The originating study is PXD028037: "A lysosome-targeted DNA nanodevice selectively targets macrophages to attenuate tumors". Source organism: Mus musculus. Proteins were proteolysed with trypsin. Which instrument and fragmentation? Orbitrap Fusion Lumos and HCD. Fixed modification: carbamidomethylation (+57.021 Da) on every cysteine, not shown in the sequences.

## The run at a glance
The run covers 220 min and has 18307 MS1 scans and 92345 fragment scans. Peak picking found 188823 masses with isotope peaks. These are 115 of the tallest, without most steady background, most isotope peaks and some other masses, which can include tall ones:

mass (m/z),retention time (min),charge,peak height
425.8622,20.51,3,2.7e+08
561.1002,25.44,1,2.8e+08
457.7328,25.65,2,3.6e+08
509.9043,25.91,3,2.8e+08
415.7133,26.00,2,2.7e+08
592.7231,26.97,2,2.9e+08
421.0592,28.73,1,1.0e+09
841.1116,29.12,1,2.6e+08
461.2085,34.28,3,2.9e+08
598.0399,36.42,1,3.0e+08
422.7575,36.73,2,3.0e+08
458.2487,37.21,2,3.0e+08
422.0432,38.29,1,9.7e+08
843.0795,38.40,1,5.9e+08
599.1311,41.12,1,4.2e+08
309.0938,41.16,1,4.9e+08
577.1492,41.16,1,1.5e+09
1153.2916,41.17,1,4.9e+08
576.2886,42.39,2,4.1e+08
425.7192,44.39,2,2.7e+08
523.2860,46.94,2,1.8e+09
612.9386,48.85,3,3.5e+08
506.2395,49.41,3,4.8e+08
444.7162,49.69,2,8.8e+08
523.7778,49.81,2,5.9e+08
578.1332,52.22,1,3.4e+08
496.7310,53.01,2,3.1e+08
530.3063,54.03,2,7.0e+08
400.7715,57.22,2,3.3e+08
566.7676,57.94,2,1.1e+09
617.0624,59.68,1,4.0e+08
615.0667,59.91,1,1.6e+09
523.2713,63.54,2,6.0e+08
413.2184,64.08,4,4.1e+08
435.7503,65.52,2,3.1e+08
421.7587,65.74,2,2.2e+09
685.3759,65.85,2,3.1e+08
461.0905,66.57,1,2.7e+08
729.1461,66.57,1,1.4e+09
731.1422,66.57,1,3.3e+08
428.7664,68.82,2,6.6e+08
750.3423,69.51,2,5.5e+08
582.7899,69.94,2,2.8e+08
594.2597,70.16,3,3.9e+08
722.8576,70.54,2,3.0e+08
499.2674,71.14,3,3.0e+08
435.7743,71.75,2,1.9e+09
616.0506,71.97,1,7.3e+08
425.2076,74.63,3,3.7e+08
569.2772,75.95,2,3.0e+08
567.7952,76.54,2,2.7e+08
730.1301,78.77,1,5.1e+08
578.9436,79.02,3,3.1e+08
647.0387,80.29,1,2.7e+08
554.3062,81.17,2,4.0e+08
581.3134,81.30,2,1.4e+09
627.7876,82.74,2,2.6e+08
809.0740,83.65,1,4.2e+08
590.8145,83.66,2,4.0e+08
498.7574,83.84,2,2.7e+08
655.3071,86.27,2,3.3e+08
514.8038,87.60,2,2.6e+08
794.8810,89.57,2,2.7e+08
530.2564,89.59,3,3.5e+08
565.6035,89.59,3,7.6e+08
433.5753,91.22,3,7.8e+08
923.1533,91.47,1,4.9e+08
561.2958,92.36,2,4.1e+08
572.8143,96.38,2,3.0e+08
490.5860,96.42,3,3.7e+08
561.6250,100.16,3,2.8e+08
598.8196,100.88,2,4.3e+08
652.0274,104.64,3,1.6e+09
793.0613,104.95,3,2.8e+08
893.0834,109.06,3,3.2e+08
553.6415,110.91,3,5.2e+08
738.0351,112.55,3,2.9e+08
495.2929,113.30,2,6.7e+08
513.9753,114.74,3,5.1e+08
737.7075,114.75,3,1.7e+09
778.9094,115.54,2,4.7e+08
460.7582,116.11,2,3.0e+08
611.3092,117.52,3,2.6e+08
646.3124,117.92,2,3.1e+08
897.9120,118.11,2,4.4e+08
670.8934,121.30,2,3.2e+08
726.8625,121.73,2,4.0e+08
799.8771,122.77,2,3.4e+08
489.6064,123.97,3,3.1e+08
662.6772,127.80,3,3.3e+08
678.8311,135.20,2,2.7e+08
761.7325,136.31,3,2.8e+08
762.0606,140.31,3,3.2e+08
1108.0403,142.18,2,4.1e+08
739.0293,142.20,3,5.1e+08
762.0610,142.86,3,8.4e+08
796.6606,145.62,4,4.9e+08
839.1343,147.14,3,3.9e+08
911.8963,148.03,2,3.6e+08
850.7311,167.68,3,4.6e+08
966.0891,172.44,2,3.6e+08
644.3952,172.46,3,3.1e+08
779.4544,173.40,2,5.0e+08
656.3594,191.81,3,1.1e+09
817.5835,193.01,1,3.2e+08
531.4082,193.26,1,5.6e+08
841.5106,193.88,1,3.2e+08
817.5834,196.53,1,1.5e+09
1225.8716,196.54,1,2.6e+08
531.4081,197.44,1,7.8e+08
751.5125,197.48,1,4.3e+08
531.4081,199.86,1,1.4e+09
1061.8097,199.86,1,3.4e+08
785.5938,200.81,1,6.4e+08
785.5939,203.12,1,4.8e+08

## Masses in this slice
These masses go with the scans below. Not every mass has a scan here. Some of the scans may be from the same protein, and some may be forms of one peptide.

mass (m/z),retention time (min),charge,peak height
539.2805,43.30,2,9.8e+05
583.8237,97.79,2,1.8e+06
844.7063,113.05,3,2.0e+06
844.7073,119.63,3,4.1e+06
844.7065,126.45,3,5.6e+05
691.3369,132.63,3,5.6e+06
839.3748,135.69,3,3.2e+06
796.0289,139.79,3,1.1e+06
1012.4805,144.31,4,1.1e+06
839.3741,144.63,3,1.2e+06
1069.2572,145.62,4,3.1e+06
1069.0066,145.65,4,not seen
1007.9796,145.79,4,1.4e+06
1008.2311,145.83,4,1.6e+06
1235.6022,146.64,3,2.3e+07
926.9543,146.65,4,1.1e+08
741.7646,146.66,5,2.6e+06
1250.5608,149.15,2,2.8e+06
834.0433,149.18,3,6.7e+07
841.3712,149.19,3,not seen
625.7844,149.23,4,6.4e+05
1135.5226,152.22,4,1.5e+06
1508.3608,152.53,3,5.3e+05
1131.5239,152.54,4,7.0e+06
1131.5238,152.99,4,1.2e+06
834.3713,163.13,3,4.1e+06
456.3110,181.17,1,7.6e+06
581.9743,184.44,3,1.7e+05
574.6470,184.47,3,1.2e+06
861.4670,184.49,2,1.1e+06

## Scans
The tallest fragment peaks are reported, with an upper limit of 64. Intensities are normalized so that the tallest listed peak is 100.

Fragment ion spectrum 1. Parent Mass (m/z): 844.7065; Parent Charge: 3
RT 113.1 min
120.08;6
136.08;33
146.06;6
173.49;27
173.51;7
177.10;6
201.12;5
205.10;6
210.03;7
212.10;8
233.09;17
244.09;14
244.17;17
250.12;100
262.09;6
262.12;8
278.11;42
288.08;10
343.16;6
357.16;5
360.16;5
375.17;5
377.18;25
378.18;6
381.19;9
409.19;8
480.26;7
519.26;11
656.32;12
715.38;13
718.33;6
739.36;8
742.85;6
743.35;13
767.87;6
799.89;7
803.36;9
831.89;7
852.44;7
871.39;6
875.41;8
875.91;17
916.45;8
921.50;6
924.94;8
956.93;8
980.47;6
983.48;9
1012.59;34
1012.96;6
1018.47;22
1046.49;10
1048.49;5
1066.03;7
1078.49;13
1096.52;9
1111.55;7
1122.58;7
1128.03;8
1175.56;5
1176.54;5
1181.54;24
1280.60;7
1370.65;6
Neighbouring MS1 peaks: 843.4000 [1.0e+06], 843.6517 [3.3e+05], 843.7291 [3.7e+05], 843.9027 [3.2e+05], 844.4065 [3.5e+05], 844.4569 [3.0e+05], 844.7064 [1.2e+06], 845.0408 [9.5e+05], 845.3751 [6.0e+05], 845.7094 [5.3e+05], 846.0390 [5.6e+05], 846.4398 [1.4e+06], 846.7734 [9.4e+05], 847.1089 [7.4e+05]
Fragment assignments: 136.08 = Y immonium, 244.09 = internal DQ, 244.17 = y2, 250.12 = a2, 278.11 = b2, 360.16 = b3-NH3, 377.18 = b3, 519.26 = y4, 656.32 = y5, 739.36 = y6-CH4SO, 803.36 = y6, 831.89 = y13++, 852.44 = y7-CH4SO, 875.41 = y14++, 916.45 = y7, 956.93 = y15++, 983.48 = y8-CH4SO, 1078.49 = y17++, 1111.55 = y9-CH4SO, 1128.03 = y18++, 1175.56 = y9, 1370.65 = y11-CH4SO
Peptide: NYVDQYSEVCVQMLM[+15.9949]HM[+15.9949]QPK
Match probability: 0.98
Protein: a variant or close relative of Prosaposin (Psap, Q61207)

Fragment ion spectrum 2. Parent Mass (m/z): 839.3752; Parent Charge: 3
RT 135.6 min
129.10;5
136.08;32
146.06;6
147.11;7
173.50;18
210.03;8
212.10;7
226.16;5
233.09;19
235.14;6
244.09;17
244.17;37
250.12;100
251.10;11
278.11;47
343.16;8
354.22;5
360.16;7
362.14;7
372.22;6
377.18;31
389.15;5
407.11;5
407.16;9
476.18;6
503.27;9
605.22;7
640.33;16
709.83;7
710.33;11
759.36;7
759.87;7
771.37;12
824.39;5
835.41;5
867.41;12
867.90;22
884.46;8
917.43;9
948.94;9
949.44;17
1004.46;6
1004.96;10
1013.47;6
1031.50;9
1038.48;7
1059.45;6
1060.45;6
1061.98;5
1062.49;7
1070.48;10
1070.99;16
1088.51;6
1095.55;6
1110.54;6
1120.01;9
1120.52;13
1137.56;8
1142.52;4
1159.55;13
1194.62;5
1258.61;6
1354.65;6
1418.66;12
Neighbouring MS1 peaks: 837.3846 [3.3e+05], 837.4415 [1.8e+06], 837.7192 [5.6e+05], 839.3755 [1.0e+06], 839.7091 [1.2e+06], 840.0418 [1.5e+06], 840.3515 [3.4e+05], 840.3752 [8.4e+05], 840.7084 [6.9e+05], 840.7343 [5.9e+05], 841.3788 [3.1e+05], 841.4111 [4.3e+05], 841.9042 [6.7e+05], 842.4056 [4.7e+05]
Relative to scan 1, the neutral mass is about 15.99 Da lighter. Recurring here: scan 1's b2, b3 and y2. Shifted by that mass, divided by the ion's charge: that scan's y4 to 503.27, y5 to 640.33, y9 to 1159.55, y14++ to 867.41, y15++ to 948.94.
Fragment assignments: 129.10 = y1-H2O, 136.08 = Y immonium, 147.11 = y1, 226.16 = y2-H2O, 233.09 = internal YS-H2O, 244.09 = internal DQ, 244.17 = y2, 250.12 = a2, 251.10 = internal YS, 278.11 = b2, 343.16 = internal VDQ, 354.22 = y3-H2O, 360.16 = b3-NH3, 372.22 = y3, 377.18 = b3, 389.15 = internal EVC, 407.16 = internal DQY, 476.18 = internal SEVC, 503.27 = y4, 640.33 = y5, 709.83 = y11++, 710.33 = y11++ isotope, 759.36 = y12++, 759.87 = y12++ isotope, 771.37 = y6, 835.41 = y14-CH4SO++, 867.41 = y14++, 867.90 = y14++ isotope, 884.46 = y7, 948.94 = y15++, 949.44 = y15++ isotope, 1004.46 = y16-NH3++, 1004.96 = y16-NH3++ isotope, 1031.50 = y8, 1038.48 = y17-CH4SO++, 1061.98 = y17-NH3++, 1070.48 = y17++, 1070.99 = y17++ isotope, 1095.55 = y9-CH4SO, 1120.01 = y18++, 1120.52 = y18++ isotope, 1142.52 = y9-NH3, 1159.55 = y9, 1194.62 = y10-CH4SO, 1258.61 = y10, 1354.65 = y11-CH4SO, 1418.66 = y11
Peptide: NYVDQYSEVCVQM[+15.9949]LMHMQPK
Match probability: 0.99
Protein: a variant or close relative of Prosaposin (Psap, Q61207)

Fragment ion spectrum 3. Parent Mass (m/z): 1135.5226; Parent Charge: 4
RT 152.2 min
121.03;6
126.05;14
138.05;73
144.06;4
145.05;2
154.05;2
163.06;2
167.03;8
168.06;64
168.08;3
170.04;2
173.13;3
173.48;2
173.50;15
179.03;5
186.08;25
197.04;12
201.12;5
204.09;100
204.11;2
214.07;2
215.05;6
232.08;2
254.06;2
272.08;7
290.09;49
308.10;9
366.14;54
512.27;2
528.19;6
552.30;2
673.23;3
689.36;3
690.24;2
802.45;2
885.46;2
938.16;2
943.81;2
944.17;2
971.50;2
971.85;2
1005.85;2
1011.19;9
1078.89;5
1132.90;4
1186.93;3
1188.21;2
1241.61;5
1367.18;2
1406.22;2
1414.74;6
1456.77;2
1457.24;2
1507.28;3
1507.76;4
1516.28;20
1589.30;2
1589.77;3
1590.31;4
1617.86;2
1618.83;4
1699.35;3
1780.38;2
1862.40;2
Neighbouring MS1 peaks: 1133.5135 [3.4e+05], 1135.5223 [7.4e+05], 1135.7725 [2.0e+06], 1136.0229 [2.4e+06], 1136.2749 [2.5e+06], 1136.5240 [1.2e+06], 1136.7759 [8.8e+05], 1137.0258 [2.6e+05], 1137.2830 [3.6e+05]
Fragment assignments: 138.05 = oxonium HexNAc fragment, 144.06 = oxonium HexNAc fragment, 168.06 = oxonium HexNAc-2H2O, 173.13 = a2, 186.08 = oxonium HexNAc-H2O, 201.12 = b2, 204.09 = oxonium HexNAc, 290.09 = oxonium NeuGc-H2O, 308.10 = oxonium NeuGc, 366.14 = oxonium HexHexNAc, 512.27 = b5-H2O, 528.19 = oxonium Hex2HexNAc, 552.30 = y4, 689.36 = y5, 802.45 = y6, 885.46 = b9, 1011.19 = Y1+++, 1078.89 = Y2+++, 1132.90 = Y3+++, 1186.93 = Y4+++, 1414.74 = Y0++, 1516.28 = Y1++, 1589.30 = Y1+Fuc++
Peptide: TVVTEAGNLLKDN[+1710.5977]ATQEEILHYLEK
Match probability: 0.90
Protein: Prosaposin (Psap, Q61207)

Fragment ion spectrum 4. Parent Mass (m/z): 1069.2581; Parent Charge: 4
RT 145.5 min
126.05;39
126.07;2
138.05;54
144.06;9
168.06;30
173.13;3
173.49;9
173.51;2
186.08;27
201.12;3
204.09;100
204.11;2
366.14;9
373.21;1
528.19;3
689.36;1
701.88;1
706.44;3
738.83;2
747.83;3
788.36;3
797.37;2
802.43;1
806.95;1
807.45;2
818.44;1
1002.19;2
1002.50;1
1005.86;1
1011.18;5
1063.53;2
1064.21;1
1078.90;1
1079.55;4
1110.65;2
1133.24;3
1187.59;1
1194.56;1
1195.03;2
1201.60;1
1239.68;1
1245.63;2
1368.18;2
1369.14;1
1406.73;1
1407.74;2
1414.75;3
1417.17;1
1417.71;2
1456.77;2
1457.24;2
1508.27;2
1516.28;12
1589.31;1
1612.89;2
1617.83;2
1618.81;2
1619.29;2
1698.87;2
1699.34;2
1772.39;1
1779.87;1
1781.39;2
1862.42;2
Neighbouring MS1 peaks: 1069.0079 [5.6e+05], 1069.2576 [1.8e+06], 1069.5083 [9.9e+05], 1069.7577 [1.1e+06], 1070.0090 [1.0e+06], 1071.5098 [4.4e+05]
Fragment assignments: none
Peptide: unknown

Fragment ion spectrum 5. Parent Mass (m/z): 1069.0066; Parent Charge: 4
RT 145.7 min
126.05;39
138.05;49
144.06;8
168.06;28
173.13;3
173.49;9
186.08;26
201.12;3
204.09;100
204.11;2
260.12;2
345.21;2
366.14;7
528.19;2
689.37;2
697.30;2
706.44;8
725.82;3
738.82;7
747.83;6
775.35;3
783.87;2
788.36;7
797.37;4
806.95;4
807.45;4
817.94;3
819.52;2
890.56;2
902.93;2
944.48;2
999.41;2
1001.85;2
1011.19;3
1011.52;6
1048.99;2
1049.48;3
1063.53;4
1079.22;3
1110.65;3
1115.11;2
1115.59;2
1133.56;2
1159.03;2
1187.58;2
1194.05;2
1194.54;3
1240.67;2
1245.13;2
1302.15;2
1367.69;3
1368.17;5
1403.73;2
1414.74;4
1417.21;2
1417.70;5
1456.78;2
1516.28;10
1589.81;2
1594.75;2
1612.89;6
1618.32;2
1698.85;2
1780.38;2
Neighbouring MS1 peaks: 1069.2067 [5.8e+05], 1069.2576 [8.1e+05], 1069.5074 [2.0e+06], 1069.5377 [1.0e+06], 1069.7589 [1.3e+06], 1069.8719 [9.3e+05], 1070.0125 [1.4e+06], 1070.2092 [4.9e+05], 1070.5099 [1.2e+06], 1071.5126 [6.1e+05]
Fragment assignments: none
Peptide: unassigned

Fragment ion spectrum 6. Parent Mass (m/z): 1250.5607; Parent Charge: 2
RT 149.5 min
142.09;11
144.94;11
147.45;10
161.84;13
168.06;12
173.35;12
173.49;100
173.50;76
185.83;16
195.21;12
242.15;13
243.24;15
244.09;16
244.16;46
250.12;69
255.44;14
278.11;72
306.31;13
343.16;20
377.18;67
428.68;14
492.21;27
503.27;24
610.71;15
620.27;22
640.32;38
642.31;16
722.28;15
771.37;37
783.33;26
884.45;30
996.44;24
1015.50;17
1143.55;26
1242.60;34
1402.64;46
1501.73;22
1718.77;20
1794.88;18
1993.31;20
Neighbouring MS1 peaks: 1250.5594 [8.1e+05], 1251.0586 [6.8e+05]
Relative to scan 2, this peptide measures about 16.00 Da lighter. The peaks in common include scan 2's b2, b3, y2, y4, y5, y6 and y7. Shifted by that mass: that scan's y8 to 1015.50, y9 to 1143.55, y10 to 1242.60, y11 to 1402.64.
Fragment assignments: 244.09 = internal DQ, 244.16 = y2, 250.12 = a2, 278.11 = b2, 343.16 = internal VDQ, 377.18 = b3, 492.21 = b4, 503.27 = y4, 620.27 = b5, 640.32 = y5, 771.37 = y6, 783.33 = b6, 884.45 = y7, 996.44 = y16-NH3++, 1015.50 = y8, 1143.55 = y9, 1242.60 = y10, 1402.64 = y11, 1501.73 = y12
Peptide: NYVDQYSEVCVQMLMHMQPK
Match probability: 0.99
Protein: a variant or close relative of Prosaposin (Psap, Q61207)

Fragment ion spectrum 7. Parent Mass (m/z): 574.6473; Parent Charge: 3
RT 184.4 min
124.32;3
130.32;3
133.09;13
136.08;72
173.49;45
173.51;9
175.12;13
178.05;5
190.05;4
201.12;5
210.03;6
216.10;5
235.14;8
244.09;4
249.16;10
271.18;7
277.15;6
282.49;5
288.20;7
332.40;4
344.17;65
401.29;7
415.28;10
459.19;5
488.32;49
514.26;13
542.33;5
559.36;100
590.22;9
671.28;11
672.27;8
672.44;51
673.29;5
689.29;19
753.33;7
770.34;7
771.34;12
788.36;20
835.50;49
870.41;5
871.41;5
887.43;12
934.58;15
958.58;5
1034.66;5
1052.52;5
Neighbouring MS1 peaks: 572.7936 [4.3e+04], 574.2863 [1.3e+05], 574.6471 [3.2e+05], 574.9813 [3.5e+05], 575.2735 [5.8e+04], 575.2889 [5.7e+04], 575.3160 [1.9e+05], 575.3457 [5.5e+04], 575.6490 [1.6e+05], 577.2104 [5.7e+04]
Fragment assignments: 136.08 = Y immonium, 175.12 = y1, 201.12 = internal SL, 216.10 = b2, 244.09 = internal DQ, 249.16 = internal YL-CO, 271.18 = y2-NH3, 277.15 = internal YL, 288.20 = y2, 401.29 = y3, 459.19 = b4, 488.32 = y4, 542.33 = y5-NH3, 559.36 = y5, 590.22 = b5, 671.28 = b6-H2O, 672.27 = b6-NH3, 672.44 = y6, 689.29 = b6, 770.34 = b7-H2O, 771.34 = b7-NH3, 788.36 = b7, 835.50 = y7, 870.41 = b8-NH3, 871.41 = b8-NH3 isotope, 887.43 = b8, 934.58 = y8
Peptide: TNDQMVVVYLASLIR
Match probability: 0.99
Protein: 26S proteasome non-ATPase regulatory subunit 7 (Psmd7, P26516)

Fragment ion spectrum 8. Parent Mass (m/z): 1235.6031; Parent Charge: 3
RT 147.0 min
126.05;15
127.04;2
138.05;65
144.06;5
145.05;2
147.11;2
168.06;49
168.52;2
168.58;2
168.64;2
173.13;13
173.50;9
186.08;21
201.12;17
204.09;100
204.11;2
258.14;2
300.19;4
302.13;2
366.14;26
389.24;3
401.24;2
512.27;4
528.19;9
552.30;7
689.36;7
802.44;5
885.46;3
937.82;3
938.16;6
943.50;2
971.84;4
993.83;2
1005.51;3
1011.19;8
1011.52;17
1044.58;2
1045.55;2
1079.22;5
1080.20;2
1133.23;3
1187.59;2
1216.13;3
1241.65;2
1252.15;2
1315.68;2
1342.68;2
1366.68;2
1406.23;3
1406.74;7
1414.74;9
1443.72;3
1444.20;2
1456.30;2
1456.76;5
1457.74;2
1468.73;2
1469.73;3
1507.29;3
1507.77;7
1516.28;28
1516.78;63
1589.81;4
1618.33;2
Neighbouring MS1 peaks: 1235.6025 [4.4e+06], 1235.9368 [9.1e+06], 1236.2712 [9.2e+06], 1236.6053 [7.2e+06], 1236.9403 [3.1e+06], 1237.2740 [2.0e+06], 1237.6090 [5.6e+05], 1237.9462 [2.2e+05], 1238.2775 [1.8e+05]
Fragment assignments: 138.05 = oxonium HexNAc fragment, 144.06 = oxonium HexNAc fragment, 147.11 = y1, 168.06 = oxonium HexNAc-2H2O, 173.13 = a2, 186.08 = oxonium HexNAc-H2O, 201.12 = b2, 204.09 = oxonium HexNAc, 258.14 = y2-H2O, 300.19 = b3, 302.13 = internal TEA, 366.14 = oxonium HexHexNAc, 389.24 = y3, 401.24 = b4, 512.27 = b5-H2O, 528.19 = oxonium Hex2HexNAc, 552.30 = y4, 689.36 = y5, 802.44 = y6, 885.46 = b9, 943.50 = Y0+++, 1005.51 = b19-NH3++, 1011.19 = Y1+++, 1011.52 = Y1+++ isotope, 1044.58 = y8, 1241.65 = b12, 1414.74 = Y0++, 1516.28 = Y1++, 1516.78 = Y1++ isotope
Peptide: TVVTEAGNLLKDNATQEEILHYLEK with an N-glycan of about 876 Da, composition not settled
Match probability: 0.90
Protein: Prosaposin (Psap, Q61207)

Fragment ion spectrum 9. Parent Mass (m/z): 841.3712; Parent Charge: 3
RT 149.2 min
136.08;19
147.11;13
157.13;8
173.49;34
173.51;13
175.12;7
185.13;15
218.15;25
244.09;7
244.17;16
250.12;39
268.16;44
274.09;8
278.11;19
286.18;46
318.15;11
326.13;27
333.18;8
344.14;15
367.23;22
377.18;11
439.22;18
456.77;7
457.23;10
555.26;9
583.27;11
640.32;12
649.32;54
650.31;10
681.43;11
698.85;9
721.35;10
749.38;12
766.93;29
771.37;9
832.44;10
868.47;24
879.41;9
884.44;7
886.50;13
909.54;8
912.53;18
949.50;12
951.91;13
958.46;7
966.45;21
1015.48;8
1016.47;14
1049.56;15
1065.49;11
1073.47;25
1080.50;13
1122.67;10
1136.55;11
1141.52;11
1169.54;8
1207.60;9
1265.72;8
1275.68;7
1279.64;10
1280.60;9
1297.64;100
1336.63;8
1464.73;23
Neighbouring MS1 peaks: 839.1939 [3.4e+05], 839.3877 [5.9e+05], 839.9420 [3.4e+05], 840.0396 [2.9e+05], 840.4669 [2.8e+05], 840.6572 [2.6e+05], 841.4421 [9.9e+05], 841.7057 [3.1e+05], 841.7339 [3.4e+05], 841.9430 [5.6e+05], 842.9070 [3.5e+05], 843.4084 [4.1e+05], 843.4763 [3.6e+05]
Fragment assignments: 136.08 = Y immonium, 147.11 = y1, 244.17 = y2, 250.12 = a2, 278.11 = b2, 377.18 = b3, 640.32 = y5, 771.37 = y6, 884.44 = y7, 951.91 = y15++, 1015.48 = y8, 1073.47 = y17++
Peptide: NYVDQYSEVCVQMLMHMQPK and a sodium ion in place of a proton (+21.982 Da), position not fixed by the fragments
Match probability: 0.40
Next best: something else [0.60]
Protein: a variant or close relative of Prosaposin (Psap, Q61207), if the peptide is right

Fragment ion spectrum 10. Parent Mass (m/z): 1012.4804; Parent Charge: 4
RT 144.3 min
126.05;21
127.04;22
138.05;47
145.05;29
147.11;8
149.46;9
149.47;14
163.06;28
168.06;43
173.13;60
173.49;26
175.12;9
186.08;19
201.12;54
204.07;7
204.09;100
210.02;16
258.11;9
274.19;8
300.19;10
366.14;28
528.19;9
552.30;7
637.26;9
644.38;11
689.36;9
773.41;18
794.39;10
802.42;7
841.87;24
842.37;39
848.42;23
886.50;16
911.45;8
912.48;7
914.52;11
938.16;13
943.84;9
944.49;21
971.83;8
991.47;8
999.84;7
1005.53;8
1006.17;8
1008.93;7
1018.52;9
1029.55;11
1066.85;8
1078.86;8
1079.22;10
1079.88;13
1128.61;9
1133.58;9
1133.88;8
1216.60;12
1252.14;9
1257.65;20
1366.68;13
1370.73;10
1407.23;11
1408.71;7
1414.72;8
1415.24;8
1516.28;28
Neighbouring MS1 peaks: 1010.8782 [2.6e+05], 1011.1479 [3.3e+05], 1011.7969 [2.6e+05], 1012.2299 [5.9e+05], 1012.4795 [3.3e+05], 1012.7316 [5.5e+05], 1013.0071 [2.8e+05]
Fragment assignments: 138.05 = oxonium HexNAc fragment, 147.11 = y1, 168.06 = oxonium HexNAc-2H2O, 173.13 = a2, 186.08 = oxonium HexNAc-H2O, 201.12 = b2, 204.09 = oxonium HexNAc, 258.11 = internal QE, 300.19 = b3, 366.14 = oxonium HexHexNAc, 528.19 = oxonium Hex2HexNAc, 552.30 = y4, 689.36 = y5, 794.39 = y13++, 1414.72 = Y0++, 1516.28 = Y1++
Peptide: TVVTEAGNLLKDN[+1216.4229]ATQEEILHYLEK with an M+2 precursor
Match probability: 0.90
Protein: Prosaposin (Psap, Q61207)

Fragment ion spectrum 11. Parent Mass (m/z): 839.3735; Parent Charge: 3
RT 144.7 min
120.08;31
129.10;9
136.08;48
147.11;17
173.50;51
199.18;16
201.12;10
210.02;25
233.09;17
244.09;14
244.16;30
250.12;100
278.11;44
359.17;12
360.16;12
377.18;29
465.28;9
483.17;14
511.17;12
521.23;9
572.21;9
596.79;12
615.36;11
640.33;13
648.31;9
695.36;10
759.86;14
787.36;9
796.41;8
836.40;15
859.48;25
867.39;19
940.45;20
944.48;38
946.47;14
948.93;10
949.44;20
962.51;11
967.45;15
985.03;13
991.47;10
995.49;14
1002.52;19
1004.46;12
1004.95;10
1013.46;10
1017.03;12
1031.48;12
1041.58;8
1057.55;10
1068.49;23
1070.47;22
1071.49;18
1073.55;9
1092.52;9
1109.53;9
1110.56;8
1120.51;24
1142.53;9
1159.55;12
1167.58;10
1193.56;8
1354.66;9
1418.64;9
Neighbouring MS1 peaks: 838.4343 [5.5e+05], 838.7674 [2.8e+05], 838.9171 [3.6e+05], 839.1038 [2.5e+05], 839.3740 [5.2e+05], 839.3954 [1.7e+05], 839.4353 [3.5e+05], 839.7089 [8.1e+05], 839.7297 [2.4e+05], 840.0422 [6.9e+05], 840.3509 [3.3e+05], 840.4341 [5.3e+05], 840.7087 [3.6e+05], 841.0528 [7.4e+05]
The same precursor as scan 2, but 9 min later. A modification may sit on another residue here, which would move the fragments between the two sites. Recurring here: that scan's y2, y5, y8, y9, y11, y14++, y15++ and y17++.
Fragment assignments: 129.10 = y1-H2O, 136.08 = Y immonium, 147.11 = y1, 244.16 = y2, 250.12 = a2, 278.11 = b2, 359.17 = b3-H2O, 360.16 = b3-NH3, 377.18 = b3, 640.33 = y5, 787.36 = y6, 867.39 = y14++, 948.93 = y15++, 949.44 = y15++ isotope, 1004.46 = y16-NH3++, 1031.48 = y8, 1070.47 = y17++, 1142.53 = y9-NH3, 1159.55 = y9, 1418.64 = y11
Peptide: NYVDQYSEVCVQMLM[+15.9949]HMQPK
Match probability: 0.90
Next best: NYVDQYSEVCVQMLMHM[+15.9949]QPK [0.10]
Positional isomers that this scan does not fully resolve.
Protein: a variant or close relative of Prosaposin (Psap, Q61207)

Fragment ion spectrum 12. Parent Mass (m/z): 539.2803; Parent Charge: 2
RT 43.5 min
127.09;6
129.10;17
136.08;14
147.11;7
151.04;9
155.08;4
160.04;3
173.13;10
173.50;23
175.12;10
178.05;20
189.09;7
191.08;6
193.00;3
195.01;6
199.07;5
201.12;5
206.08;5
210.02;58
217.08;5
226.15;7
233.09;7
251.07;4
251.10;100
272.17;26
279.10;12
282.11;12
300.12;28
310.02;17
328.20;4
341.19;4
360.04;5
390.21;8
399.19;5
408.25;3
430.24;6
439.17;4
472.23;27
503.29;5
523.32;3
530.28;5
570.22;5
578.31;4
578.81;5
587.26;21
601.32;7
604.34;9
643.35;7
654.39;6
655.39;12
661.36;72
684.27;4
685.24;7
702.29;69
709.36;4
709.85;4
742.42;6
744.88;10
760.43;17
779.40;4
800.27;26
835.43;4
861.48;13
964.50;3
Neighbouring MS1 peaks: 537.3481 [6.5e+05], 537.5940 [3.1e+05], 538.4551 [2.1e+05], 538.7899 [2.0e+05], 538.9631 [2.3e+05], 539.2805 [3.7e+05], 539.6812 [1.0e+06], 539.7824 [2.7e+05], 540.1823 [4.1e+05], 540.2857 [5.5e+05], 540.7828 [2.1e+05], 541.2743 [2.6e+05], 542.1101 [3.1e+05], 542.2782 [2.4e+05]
Fragment assignments: 175.12 = y1, 189.09 = a2, 199.07 = b2-H2O, 217.08 = b2, 300.12 = b3-H2O, 390.21 = y3, 399.19 = b4-H2O, 503.29 = y4, 530.28 = prec-H2O++, 604.34 = y5, 643.35 = y6-H2O, 661.36 = y6, 742.42 = y7-H2O, 760.43 = y7, 861.48 = y8
Peptide: DTTVGTLSQR
Match probability: 0.99
Protein: 26S proteasome non-ATPase regulatory subunit 7 (Psmd7, P26516)

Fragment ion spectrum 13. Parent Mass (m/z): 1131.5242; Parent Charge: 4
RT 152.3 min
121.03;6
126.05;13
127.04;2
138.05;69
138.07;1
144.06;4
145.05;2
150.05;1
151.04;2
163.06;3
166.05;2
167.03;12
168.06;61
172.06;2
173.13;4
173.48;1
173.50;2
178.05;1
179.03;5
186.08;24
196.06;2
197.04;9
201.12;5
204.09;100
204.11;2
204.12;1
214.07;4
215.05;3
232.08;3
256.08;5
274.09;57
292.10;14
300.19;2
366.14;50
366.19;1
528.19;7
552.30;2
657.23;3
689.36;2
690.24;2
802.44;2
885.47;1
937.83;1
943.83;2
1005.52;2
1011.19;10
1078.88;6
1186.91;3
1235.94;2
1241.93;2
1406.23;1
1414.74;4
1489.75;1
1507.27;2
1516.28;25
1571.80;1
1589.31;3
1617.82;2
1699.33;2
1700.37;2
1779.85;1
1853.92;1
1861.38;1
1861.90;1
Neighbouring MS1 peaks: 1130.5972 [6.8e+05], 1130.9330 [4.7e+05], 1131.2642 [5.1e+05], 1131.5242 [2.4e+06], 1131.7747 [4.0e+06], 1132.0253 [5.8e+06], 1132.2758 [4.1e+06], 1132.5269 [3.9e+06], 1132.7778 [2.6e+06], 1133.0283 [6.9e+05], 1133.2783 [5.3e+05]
Fragment assignments: 138.05 = oxonium HexNAc fragment, 144.06 = oxonium HexNAc fragment, 168.06 = oxonium HexNAc-2H2O, 173.13 = a2, 186.08 = oxonium HexNAc-H2O, 201.12 = b2, 204.09 = oxonium HexNAc, 274.09 = oxonium NeuAc-H2O, 292.10 = oxonium NeuAc, 300.19 = b3, 366.14 = oxonium HexHexNAc, 528.19 = oxonium Hex2HexNAc, 552.30 = y4, 657.23 = oxonium HexHexNAcNeuAc, 689.36 = y5, 802.44 = y6, 885.47 = b9, 1011.19 = Y1+++, 1078.88 = Y2+++, 1186.91 = Y4+++, 1414.74 = Y0++, 1516.28 = Y1++, 1589.31 = Y1+Fuc++, 1617.82 = Y2++, 1779.85 = Y4++
Peptide: TVVTEAGNLLKDN[+1694.6027]ATQEEILHYLEK
Match probability: 0.90
Protein: Prosaposin (Psap, Q61207)

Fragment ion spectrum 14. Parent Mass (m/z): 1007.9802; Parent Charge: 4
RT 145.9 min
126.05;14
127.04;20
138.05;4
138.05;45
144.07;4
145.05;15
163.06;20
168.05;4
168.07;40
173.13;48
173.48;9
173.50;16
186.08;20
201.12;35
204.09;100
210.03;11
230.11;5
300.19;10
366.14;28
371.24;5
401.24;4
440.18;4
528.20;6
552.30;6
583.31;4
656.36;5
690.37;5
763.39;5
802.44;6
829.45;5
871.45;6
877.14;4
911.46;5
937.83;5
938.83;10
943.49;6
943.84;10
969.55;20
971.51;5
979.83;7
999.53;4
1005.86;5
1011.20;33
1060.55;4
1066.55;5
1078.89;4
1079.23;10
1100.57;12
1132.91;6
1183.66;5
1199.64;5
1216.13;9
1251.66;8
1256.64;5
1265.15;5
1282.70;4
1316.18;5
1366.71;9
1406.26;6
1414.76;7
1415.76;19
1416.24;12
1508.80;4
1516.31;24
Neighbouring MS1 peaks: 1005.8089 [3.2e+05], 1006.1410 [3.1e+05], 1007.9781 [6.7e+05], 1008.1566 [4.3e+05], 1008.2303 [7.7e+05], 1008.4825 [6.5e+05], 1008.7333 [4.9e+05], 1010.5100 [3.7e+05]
Fragment assignments: 138.05 = oxonium HexNAc fragment, 144.07 = oxonium HexNAc fragment, 168.07 = oxonium HexNAc-2H2O, 173.13 = a2, 186.08 = oxonium HexNAc-H2O, 201.12 = b2, 204.09 = oxonium HexNAc, 230.11 = internal TQ, 300.19 = b3, 366.14 = oxonium HexHexNAc, 401.24 = b4, 552.30 = y4, 583.31 = b6-H2O, 802.44 = y6, 943.49 = Y0+++, 1132.91 = Y3+++, 1256.64 = y22-NH3++, 1265.15 = y22++
Peptide: TVVTEAGNLLKDNATQEEILHYLEK, glycosylated (about 1200 Da of glycan, composition uncertain)
Match probability: 0.90
Protein: Prosaposin (Psap, Q61207)

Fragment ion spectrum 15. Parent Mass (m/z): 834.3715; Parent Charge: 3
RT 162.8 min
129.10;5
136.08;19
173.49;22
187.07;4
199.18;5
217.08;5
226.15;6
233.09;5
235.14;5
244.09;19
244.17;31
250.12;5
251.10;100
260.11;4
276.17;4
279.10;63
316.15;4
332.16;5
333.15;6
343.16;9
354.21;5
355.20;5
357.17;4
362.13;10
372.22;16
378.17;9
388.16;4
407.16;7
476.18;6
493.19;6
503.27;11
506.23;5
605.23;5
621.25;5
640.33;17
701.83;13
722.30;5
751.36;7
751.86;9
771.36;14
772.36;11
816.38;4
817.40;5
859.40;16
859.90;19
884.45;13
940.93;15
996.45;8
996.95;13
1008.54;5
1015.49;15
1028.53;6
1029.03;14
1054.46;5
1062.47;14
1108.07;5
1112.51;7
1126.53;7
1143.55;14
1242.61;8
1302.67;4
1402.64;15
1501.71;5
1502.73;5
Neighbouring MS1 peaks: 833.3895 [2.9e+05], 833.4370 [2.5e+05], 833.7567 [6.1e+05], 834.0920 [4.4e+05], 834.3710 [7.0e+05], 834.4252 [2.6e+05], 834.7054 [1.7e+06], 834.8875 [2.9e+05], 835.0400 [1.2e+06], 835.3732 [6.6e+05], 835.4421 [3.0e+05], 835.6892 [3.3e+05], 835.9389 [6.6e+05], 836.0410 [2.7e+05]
Compared with scan 6, the neutral mass is about 0.99 Da heavier. Recurring here: scan 6's y5, y6, y7, y8, y9, y10, y11 and y12. Moved by the same mass: that scan's b2 to 279.10, b3 to 378.17, b4 to 493.19, b5 to 621.25.
Fragment assignments: 129.10 = y1-H2O, 136.08 = Y immonium, 217.08 = internal SE, 226.15 = y2-H2O, 244.09 = internal DQ, 244.17 = y2, 251.10 = a2, 260.11 = internal VC, 279.10 = b2, 316.15 = internal SEV, 343.16 = internal VDQ, 354.21 = y3-H2O, 355.20 = y3-NH3, 372.22 = y3, 378.17 = b3, 388.16 = internal CVQ, 407.16 = internal DQY, 476.18 = internal SEVC, 493.19 = b4, 503.27 = y4, 506.23 = internal YVDQ, 621.25 = b5, 640.33 = y5, 701.83 = y11++, 751.36 = y12++, 751.86 = y12++ isotope, 771.36 = y6, 859.40 = y14++, 859.90 = y14++ isotope, 884.45 = y7, 940.93 = y15++, 996.45 = y16-NH3++, 996.95 = y16-NH3++ isotope, 1015.49 = y8, 1062.47 = y17++, 1126.53 = y9-NH3, 1143.55 = y9, 1242.61 = y10, 1402.64 = y11, 1501.71 = y12
Peptide: N[+0.9840]YVDQYSEVCVQMLMHMQPK
Match probability: 0.98
Protein: a variant or close relative of Prosaposin (Psap, Q61207)

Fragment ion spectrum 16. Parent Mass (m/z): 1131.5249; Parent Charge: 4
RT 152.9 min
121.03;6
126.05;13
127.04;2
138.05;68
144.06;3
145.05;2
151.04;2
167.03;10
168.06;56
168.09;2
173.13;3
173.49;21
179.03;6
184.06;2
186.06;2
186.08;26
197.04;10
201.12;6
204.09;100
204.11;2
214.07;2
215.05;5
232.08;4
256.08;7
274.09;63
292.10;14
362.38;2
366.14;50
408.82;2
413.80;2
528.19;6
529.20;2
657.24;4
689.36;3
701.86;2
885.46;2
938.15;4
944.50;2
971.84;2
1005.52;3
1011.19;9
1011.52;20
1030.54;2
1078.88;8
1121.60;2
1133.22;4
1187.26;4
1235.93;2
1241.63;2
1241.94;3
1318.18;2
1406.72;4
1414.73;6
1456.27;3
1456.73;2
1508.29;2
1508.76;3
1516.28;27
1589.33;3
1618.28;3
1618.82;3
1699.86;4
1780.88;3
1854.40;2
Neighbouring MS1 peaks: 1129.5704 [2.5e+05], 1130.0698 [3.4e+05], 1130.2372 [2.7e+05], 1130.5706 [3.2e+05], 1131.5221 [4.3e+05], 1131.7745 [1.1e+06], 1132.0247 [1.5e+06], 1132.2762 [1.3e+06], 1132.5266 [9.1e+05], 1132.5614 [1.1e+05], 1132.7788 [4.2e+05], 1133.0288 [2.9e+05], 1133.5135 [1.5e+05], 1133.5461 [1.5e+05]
Fragment assignments: none
Peptide: none found

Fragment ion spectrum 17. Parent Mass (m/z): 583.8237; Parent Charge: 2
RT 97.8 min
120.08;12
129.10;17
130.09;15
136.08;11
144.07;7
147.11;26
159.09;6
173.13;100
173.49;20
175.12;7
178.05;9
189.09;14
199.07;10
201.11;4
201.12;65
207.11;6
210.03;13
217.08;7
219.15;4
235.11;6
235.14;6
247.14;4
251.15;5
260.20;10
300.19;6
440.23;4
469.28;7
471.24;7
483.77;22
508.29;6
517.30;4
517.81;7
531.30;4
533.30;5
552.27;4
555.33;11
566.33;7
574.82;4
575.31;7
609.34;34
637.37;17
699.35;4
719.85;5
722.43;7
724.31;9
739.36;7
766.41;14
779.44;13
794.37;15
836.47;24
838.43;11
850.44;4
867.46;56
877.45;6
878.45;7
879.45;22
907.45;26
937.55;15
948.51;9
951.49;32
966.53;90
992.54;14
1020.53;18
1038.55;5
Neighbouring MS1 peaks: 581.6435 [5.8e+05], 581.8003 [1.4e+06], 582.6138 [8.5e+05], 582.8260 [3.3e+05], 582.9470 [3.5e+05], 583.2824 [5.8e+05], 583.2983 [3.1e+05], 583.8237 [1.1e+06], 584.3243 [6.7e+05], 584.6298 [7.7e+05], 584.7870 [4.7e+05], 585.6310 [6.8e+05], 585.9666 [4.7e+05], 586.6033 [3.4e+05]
Fragment assignments: 129.10 = y1-H2O, 130.09 = y1-NH3, 147.11 = y1, 173.13 = a2, 201.12 = b2, 260.20 = y2, 300.19 = b3, 483.77 = y9++, 533.30 = y10++, 552.27 = b5, 574.82 = prec-H2O++, 575.31 = prec-NH3++, 766.41 = y7, 794.37 = b8, 850.44 = y8-NH3, 867.46 = y8, 879.45 = a9, 907.45 = b9, 948.51 = y9-H2O, 966.53 = y9, 992.54 = a10, 1020.53 = b10
Peptide: TVVTEAGNLLK + a sodium ion in place of a proton (+21.982 Da) (site open)
Match probability: 0.90
Protein: Prosaposin (Psap, Q61207)

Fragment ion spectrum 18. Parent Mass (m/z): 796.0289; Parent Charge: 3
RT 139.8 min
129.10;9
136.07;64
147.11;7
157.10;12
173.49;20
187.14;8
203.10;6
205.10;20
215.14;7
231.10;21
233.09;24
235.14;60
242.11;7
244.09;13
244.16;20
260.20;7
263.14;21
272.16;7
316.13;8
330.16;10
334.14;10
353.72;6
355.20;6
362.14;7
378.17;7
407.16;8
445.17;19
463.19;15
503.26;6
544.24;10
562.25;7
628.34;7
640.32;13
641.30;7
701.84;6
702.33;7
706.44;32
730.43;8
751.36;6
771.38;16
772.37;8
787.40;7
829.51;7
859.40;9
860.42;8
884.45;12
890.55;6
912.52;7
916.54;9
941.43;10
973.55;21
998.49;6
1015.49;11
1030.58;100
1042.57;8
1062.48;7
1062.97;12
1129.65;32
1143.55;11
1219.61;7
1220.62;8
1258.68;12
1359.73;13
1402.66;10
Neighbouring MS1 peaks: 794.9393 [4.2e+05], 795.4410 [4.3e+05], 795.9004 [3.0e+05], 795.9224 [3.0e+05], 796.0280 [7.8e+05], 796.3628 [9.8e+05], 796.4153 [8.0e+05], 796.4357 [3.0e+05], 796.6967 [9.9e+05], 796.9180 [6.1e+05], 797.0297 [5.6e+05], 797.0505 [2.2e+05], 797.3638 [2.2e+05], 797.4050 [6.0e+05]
Against scan 6, this peptide measures about 114.04 Da lighter. Recurring here: that scan's y2, y4, y5, y6, y7, y8, y9 and y11. Moved by the same mass: that scan's b3 to 263.14 (b2 here), b4 to 378.17 (b3 here).
Fragment assignments: 129.10 = y1-H2O, 136.07 = Y immonium, 147.11 = y1, 235.14 = a2, 244.16 = y2, 263.14 = b2, 355.20 = y3-NH3, 378.17 = b3, 407.16 = internal DQY, 503.26 = y4, 640.32 = y5, 701.84 = y11++, 702.33 = y11++ isotope, 751.36 = y12++, 771.38 = y6, 859.40 = y14++, 884.45 = y7, 1015.49 = y8, 1062.48 = y17++, 1062.97 = b17-H2O++, 1143.55 = y9, 1402.66 = y11
Peptide: YVDQYSEVCVQMLMHMQPK
Match probability: 0.99
Protein: a variant or close relative of Prosaposin (Psap, Q61207)

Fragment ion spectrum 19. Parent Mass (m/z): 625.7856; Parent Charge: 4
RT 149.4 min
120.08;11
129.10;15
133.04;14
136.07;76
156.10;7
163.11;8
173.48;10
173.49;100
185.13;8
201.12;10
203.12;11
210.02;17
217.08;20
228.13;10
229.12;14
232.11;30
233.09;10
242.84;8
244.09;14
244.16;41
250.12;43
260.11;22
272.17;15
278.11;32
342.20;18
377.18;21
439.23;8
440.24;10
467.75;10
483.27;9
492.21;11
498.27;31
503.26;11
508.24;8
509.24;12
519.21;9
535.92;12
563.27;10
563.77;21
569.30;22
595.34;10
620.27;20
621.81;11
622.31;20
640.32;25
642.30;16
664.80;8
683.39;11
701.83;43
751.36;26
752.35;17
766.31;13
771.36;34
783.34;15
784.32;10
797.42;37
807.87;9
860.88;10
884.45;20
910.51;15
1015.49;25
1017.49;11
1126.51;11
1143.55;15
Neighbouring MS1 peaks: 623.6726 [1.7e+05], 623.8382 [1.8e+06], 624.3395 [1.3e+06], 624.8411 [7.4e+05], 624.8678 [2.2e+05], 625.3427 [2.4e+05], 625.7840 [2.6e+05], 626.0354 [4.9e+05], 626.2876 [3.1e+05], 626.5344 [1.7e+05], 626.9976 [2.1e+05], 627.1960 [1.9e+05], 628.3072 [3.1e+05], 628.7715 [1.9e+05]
The same neutral mass as scan 6, in a different charge state and at about the same time. The peaks in common include that scan's b6, y2, y4, y5, y6, y7, y8 and y9.
Fragment assignments: 129.10 = y1-H2O, 133.04 = C(cam) immonium, 136.07 = Y immonium, 201.12 = internal EV-CO, 217.08 = internal SE, 228.13 = internal VQ, 229.12 = internal EV, 244.09 = internal DQ, 244.16 = y2, 250.12 = a2, 260.11 = b2-H2O, 278.11 = b2, 377.18 = b3, 492.21 = b4, 503.26 = y4, 508.24 = y8++, 519.21 = internal CVQM, 563.77 = y9-NH3++, 620.27 = b5, 621.81 = y10++, 640.32 = y5, 701.83 = y11++, 751.36 = y12++, 766.31 = b6-NH3, 771.36 = y6, 783.34 = b6, 884.45 = y7, 1015.49 = y8, 1126.51 = y9-NH3, 1143.55 = y9
Peptide: NYVDQYSEVCVQMLMHMQPK
Match probability: 0.99
Protein: a variant or close relative of Prosaposin (Psap, Q61207)

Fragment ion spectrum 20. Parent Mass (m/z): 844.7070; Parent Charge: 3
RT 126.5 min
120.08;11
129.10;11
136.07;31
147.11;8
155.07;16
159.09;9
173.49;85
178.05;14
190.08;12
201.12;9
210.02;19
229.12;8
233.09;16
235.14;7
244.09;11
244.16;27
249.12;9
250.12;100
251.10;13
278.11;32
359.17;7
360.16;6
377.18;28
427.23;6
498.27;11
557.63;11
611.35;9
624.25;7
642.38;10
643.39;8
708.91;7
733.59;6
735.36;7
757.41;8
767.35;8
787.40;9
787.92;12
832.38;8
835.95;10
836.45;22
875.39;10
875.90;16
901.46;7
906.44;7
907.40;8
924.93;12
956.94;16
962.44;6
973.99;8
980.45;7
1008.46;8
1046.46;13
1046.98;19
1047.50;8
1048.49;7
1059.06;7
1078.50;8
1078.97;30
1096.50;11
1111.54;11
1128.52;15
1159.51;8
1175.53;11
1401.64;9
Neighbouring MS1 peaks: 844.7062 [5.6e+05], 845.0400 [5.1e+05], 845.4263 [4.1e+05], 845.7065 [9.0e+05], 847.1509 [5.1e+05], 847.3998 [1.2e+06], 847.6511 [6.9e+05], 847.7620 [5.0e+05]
Fragment assignments: 129.10 = y1-H2O, 136.07 = Y immonium, 147.11 = y1, 244.16 = y2, 250.12 = a2, 278.11 = b2, 359.17 = b3-H2O, 360.16 = b3-NH3, 377.18 = b3, 735.36 = y12-CH4SO++, 767.35 = y12++, 836.45 = y7-CH4SO, 875.39 = y14++, 1111.54 = y9-CH4SO, 1175.53 = y9
Peptide: NYVDQYSEVCVQM[+15.9949]LM[+15.9949]HMQPK
Match probability: 0.30
Next best: NYVDQYSEVCVQM[+15.9949]LMHM[+15.9949]QPK [0.30]; NYVDQYSEVCVQMLM[+15.9949]HM[+15.9949]QPK [0.25]
Positional isomers that this scan does not fully resolve.
Protein: a variant or close relative of Prosaposin (Psap, Q61207)

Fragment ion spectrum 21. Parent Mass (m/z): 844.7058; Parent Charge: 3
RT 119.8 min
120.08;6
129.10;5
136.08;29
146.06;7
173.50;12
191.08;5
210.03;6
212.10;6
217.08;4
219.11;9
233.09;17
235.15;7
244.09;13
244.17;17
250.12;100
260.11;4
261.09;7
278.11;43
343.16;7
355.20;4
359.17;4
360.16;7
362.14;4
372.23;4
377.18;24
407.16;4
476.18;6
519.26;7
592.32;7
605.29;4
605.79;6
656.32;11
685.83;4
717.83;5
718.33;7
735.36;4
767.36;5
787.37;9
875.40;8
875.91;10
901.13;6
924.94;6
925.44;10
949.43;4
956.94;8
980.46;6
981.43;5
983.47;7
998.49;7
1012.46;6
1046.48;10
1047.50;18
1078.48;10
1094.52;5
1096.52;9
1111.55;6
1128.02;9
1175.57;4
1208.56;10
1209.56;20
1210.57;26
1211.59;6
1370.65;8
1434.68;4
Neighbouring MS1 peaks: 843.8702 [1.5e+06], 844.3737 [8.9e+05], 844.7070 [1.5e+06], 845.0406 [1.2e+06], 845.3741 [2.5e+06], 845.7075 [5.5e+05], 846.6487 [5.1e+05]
The same precursor as scan 1, but 7 min later. A modification may sit on another residue here, which would move the fragments between the two sites. Shared peaks include that scan's y2, y4, y5, y9, y14++, y15++, y17++ and y18++.
Fragment assignments: 129.10 = y1-H2O, 136.08 = Y immonium, 217.08 = internal SE, 244.09 = internal DQ, 244.17 = y2, 250.12 = a2, 260.11 = b2-H2O, 261.09 = b2-NH3, 278.11 = b2, 343.16 = internal VDQ, 355.20 = y3-NH3, 359.17 = b3-H2O, 360.16 = b3-NH3, 372.23 = y3, 377.18 = b3, 407.16 = internal DQY, 476.18 = internal SEVC, 519.26 = y4, 592.32 = y5-CH4SO, 656.32 = y5, 685.83 = y11-CH4SO++, 717.83 = y11++, 718.33 = y11++ isotope, 767.36 = y12++, 787.37 = y6, 875.40 = y14++, 875.91 = y14++ isotope, 924.94 = y15-CH4SO++, 925.44 = y15-CH4SO++ isotope, 956.94 = y15++, 1012.46 = y16-NH3++, 1046.48 = y17-CH4SO++, 1047.50 = y8, 1078.48 = y17++, 1111.55 = y9-CH4SO, 1128.02 = y18++, 1175.57 = y9, 1209.56 = y19++, 1370.65 = y11-CH4SO, 1434.68 = y11
Peptide: NYVDQYSEVCVQM[+15.9949]LMHM[+15.9949]QPK
Match probability: 0.95
Protein: a variant or close relative of Prosaposin (Psap, Q61207)

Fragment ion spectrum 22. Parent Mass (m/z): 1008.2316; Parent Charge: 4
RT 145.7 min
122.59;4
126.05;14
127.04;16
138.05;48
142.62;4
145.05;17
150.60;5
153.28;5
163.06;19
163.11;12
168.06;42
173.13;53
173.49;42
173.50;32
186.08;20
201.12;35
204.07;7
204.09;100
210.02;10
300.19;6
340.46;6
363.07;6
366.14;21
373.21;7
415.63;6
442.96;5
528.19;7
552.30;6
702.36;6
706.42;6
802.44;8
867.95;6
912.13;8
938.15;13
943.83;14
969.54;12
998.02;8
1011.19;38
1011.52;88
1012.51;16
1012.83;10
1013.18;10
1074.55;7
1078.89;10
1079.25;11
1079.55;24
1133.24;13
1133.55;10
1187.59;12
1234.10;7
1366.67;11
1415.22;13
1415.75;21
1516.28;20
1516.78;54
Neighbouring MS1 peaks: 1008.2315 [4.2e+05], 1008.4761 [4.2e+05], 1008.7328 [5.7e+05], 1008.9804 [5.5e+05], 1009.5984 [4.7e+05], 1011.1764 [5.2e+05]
Fragment assignments: none
Peptide: no reliable match

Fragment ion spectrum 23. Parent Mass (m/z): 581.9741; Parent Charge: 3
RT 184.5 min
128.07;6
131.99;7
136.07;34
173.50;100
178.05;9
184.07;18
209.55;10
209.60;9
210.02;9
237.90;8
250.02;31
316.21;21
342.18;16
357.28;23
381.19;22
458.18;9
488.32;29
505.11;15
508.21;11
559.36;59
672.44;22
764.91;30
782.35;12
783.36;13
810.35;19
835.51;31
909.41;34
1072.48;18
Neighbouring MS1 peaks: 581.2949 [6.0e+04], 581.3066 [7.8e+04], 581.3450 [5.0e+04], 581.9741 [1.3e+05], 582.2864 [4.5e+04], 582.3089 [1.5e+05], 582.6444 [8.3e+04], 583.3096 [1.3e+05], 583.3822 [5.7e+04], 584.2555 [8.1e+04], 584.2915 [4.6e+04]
Fragment assignments: 136.07 = Y immonium, 488.32 = y4, 559.36 = y5, 672.44 = y6, 764.91 = y13++, 782.35 = a7, 810.35 = b7, 835.51 = y7, 909.41 = b8, 1072.48 = b9
Peptide: TNDQMVVVYLASLIR with a sodium ion in place of a proton (+21.982 Da) (unlocalised)
Match probability: 0.40
Next best: something else [0.60]
Protein: 26S proteasome non-ATPase regulatory subunit 7 (Psmd7, P26516), if the peptide is right

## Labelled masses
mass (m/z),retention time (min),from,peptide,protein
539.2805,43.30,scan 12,DTTVGTLSQR,Psmd7
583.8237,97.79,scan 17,"TVVTEAGNLLK and a sodium ion in place of a proton (+21.982 Da), position not fixed by the fragments",Psap
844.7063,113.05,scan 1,NYVDQYSEVCVQMLM[+15.9949]HM[+15.9949]QPK,a variant or close relative of Psap
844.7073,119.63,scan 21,NYVDQYSEVCVQM[+15.9949]LMHM[+15.9949]QPK,a variant or close relative of Psap
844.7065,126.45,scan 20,NYVDQYSEVCVQM[+15.9949]LM[+15.9949]HMQPK (site uncertain),a variant or close relative of Psap
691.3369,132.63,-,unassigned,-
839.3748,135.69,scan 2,NYVDQYSEVCVQM[+15.9949]LMHMQPK,a variant or close relative of Psap
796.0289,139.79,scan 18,YVDQYSEVCVQMLMHMQPK,a variant or close relative of Psap
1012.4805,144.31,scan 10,TVVTEAGNLLKDN[+1216.4229]ATQEEILHYLEK with an M+2 precursor,Psap
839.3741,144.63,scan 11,NYVDQYSEVCVQMLM[+15.9949]HMQPK (site uncertain),a variant or close relative of Psap
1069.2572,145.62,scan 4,unassigned,-
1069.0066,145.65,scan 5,unassigned,-
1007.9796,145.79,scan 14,TVVTEAGNLLKDNATQEEILHYLEK plus an N-glycan near 1200 Da; its composition is open,Psap
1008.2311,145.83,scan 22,unassigned,-
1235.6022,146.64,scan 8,TVVTEAGNLLKDNATQEEILHYLEK plus an N-glycan near 876 Da; its composition is open,Psap
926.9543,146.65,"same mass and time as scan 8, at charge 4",TVVTEAGNLLKDNATQEEILHYLEK plus an N-glycan near 876 Da; its composition is open,Psap
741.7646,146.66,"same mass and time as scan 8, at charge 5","TVVTEAGNLLKDNATQEEILHYLEK, glycosylated (about 876 Da of glycan, composition uncertain)",Psap
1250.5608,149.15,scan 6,NYVDQYSEVCVQMLMHMQPK,a variant or close relative of Psap
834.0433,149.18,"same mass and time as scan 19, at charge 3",NYVDQYSEVCVQMLMHMQPK,a variant or close relative of Psap
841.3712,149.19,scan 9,"NYVDQYSEVCVQMLMHMQPK and a sodium ion in place of a proton (+21.982 Da), position not fixed by the fragments (only a guess)","a variant or close relative of Psap, if the peptide is right"
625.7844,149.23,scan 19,NYVDQYSEVCVQMLMHMQPK,a variant or close relative of Psap
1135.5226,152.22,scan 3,TVVTEAGNLLKDN[+1710.5977]ATQEEILHYLEK,Psap
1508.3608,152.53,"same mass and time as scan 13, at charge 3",TVVTEAGNLLKDN[+1694.6027]ATQEEILHYLEK,Psap
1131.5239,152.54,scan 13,TVVTEAGNLLKDN[+1694.6027]ATQEEILHYLEK,Psap
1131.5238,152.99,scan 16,unassigned,-
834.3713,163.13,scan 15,N[+0.9840]YVDQYSEVCVQMLMHMQPK,a variant or close relative of Psap
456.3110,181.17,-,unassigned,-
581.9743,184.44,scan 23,"TNDQMVVVYLASLIR, carrying a sodium ion in place of a proton (+21.982 Da) at an undetermined site (only a guess)","Psmd7, if the peptide is right"
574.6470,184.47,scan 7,TNDQMVVVYLASLIR,Psmd7
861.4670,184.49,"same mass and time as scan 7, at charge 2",TNDQMVVVYLASLIR,Psmd7

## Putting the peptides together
- Scans 1, 2, 3, 6, 8, 10, 11, 13, 14, 15, 17, 18, 19, 20 and 21: 4 peptides of Prosaposin (Psap, Q61207) or of its close relatives. Scan 9 may belong here too.
- Scans 7 and 12: 2 peptides of 26S proteasome non-ATPase regulatory subunit 7 (Psmd7, P26516). These scans cover residues 181-190 and 253-267 of its 321 residues. Scan 23 may belong here too.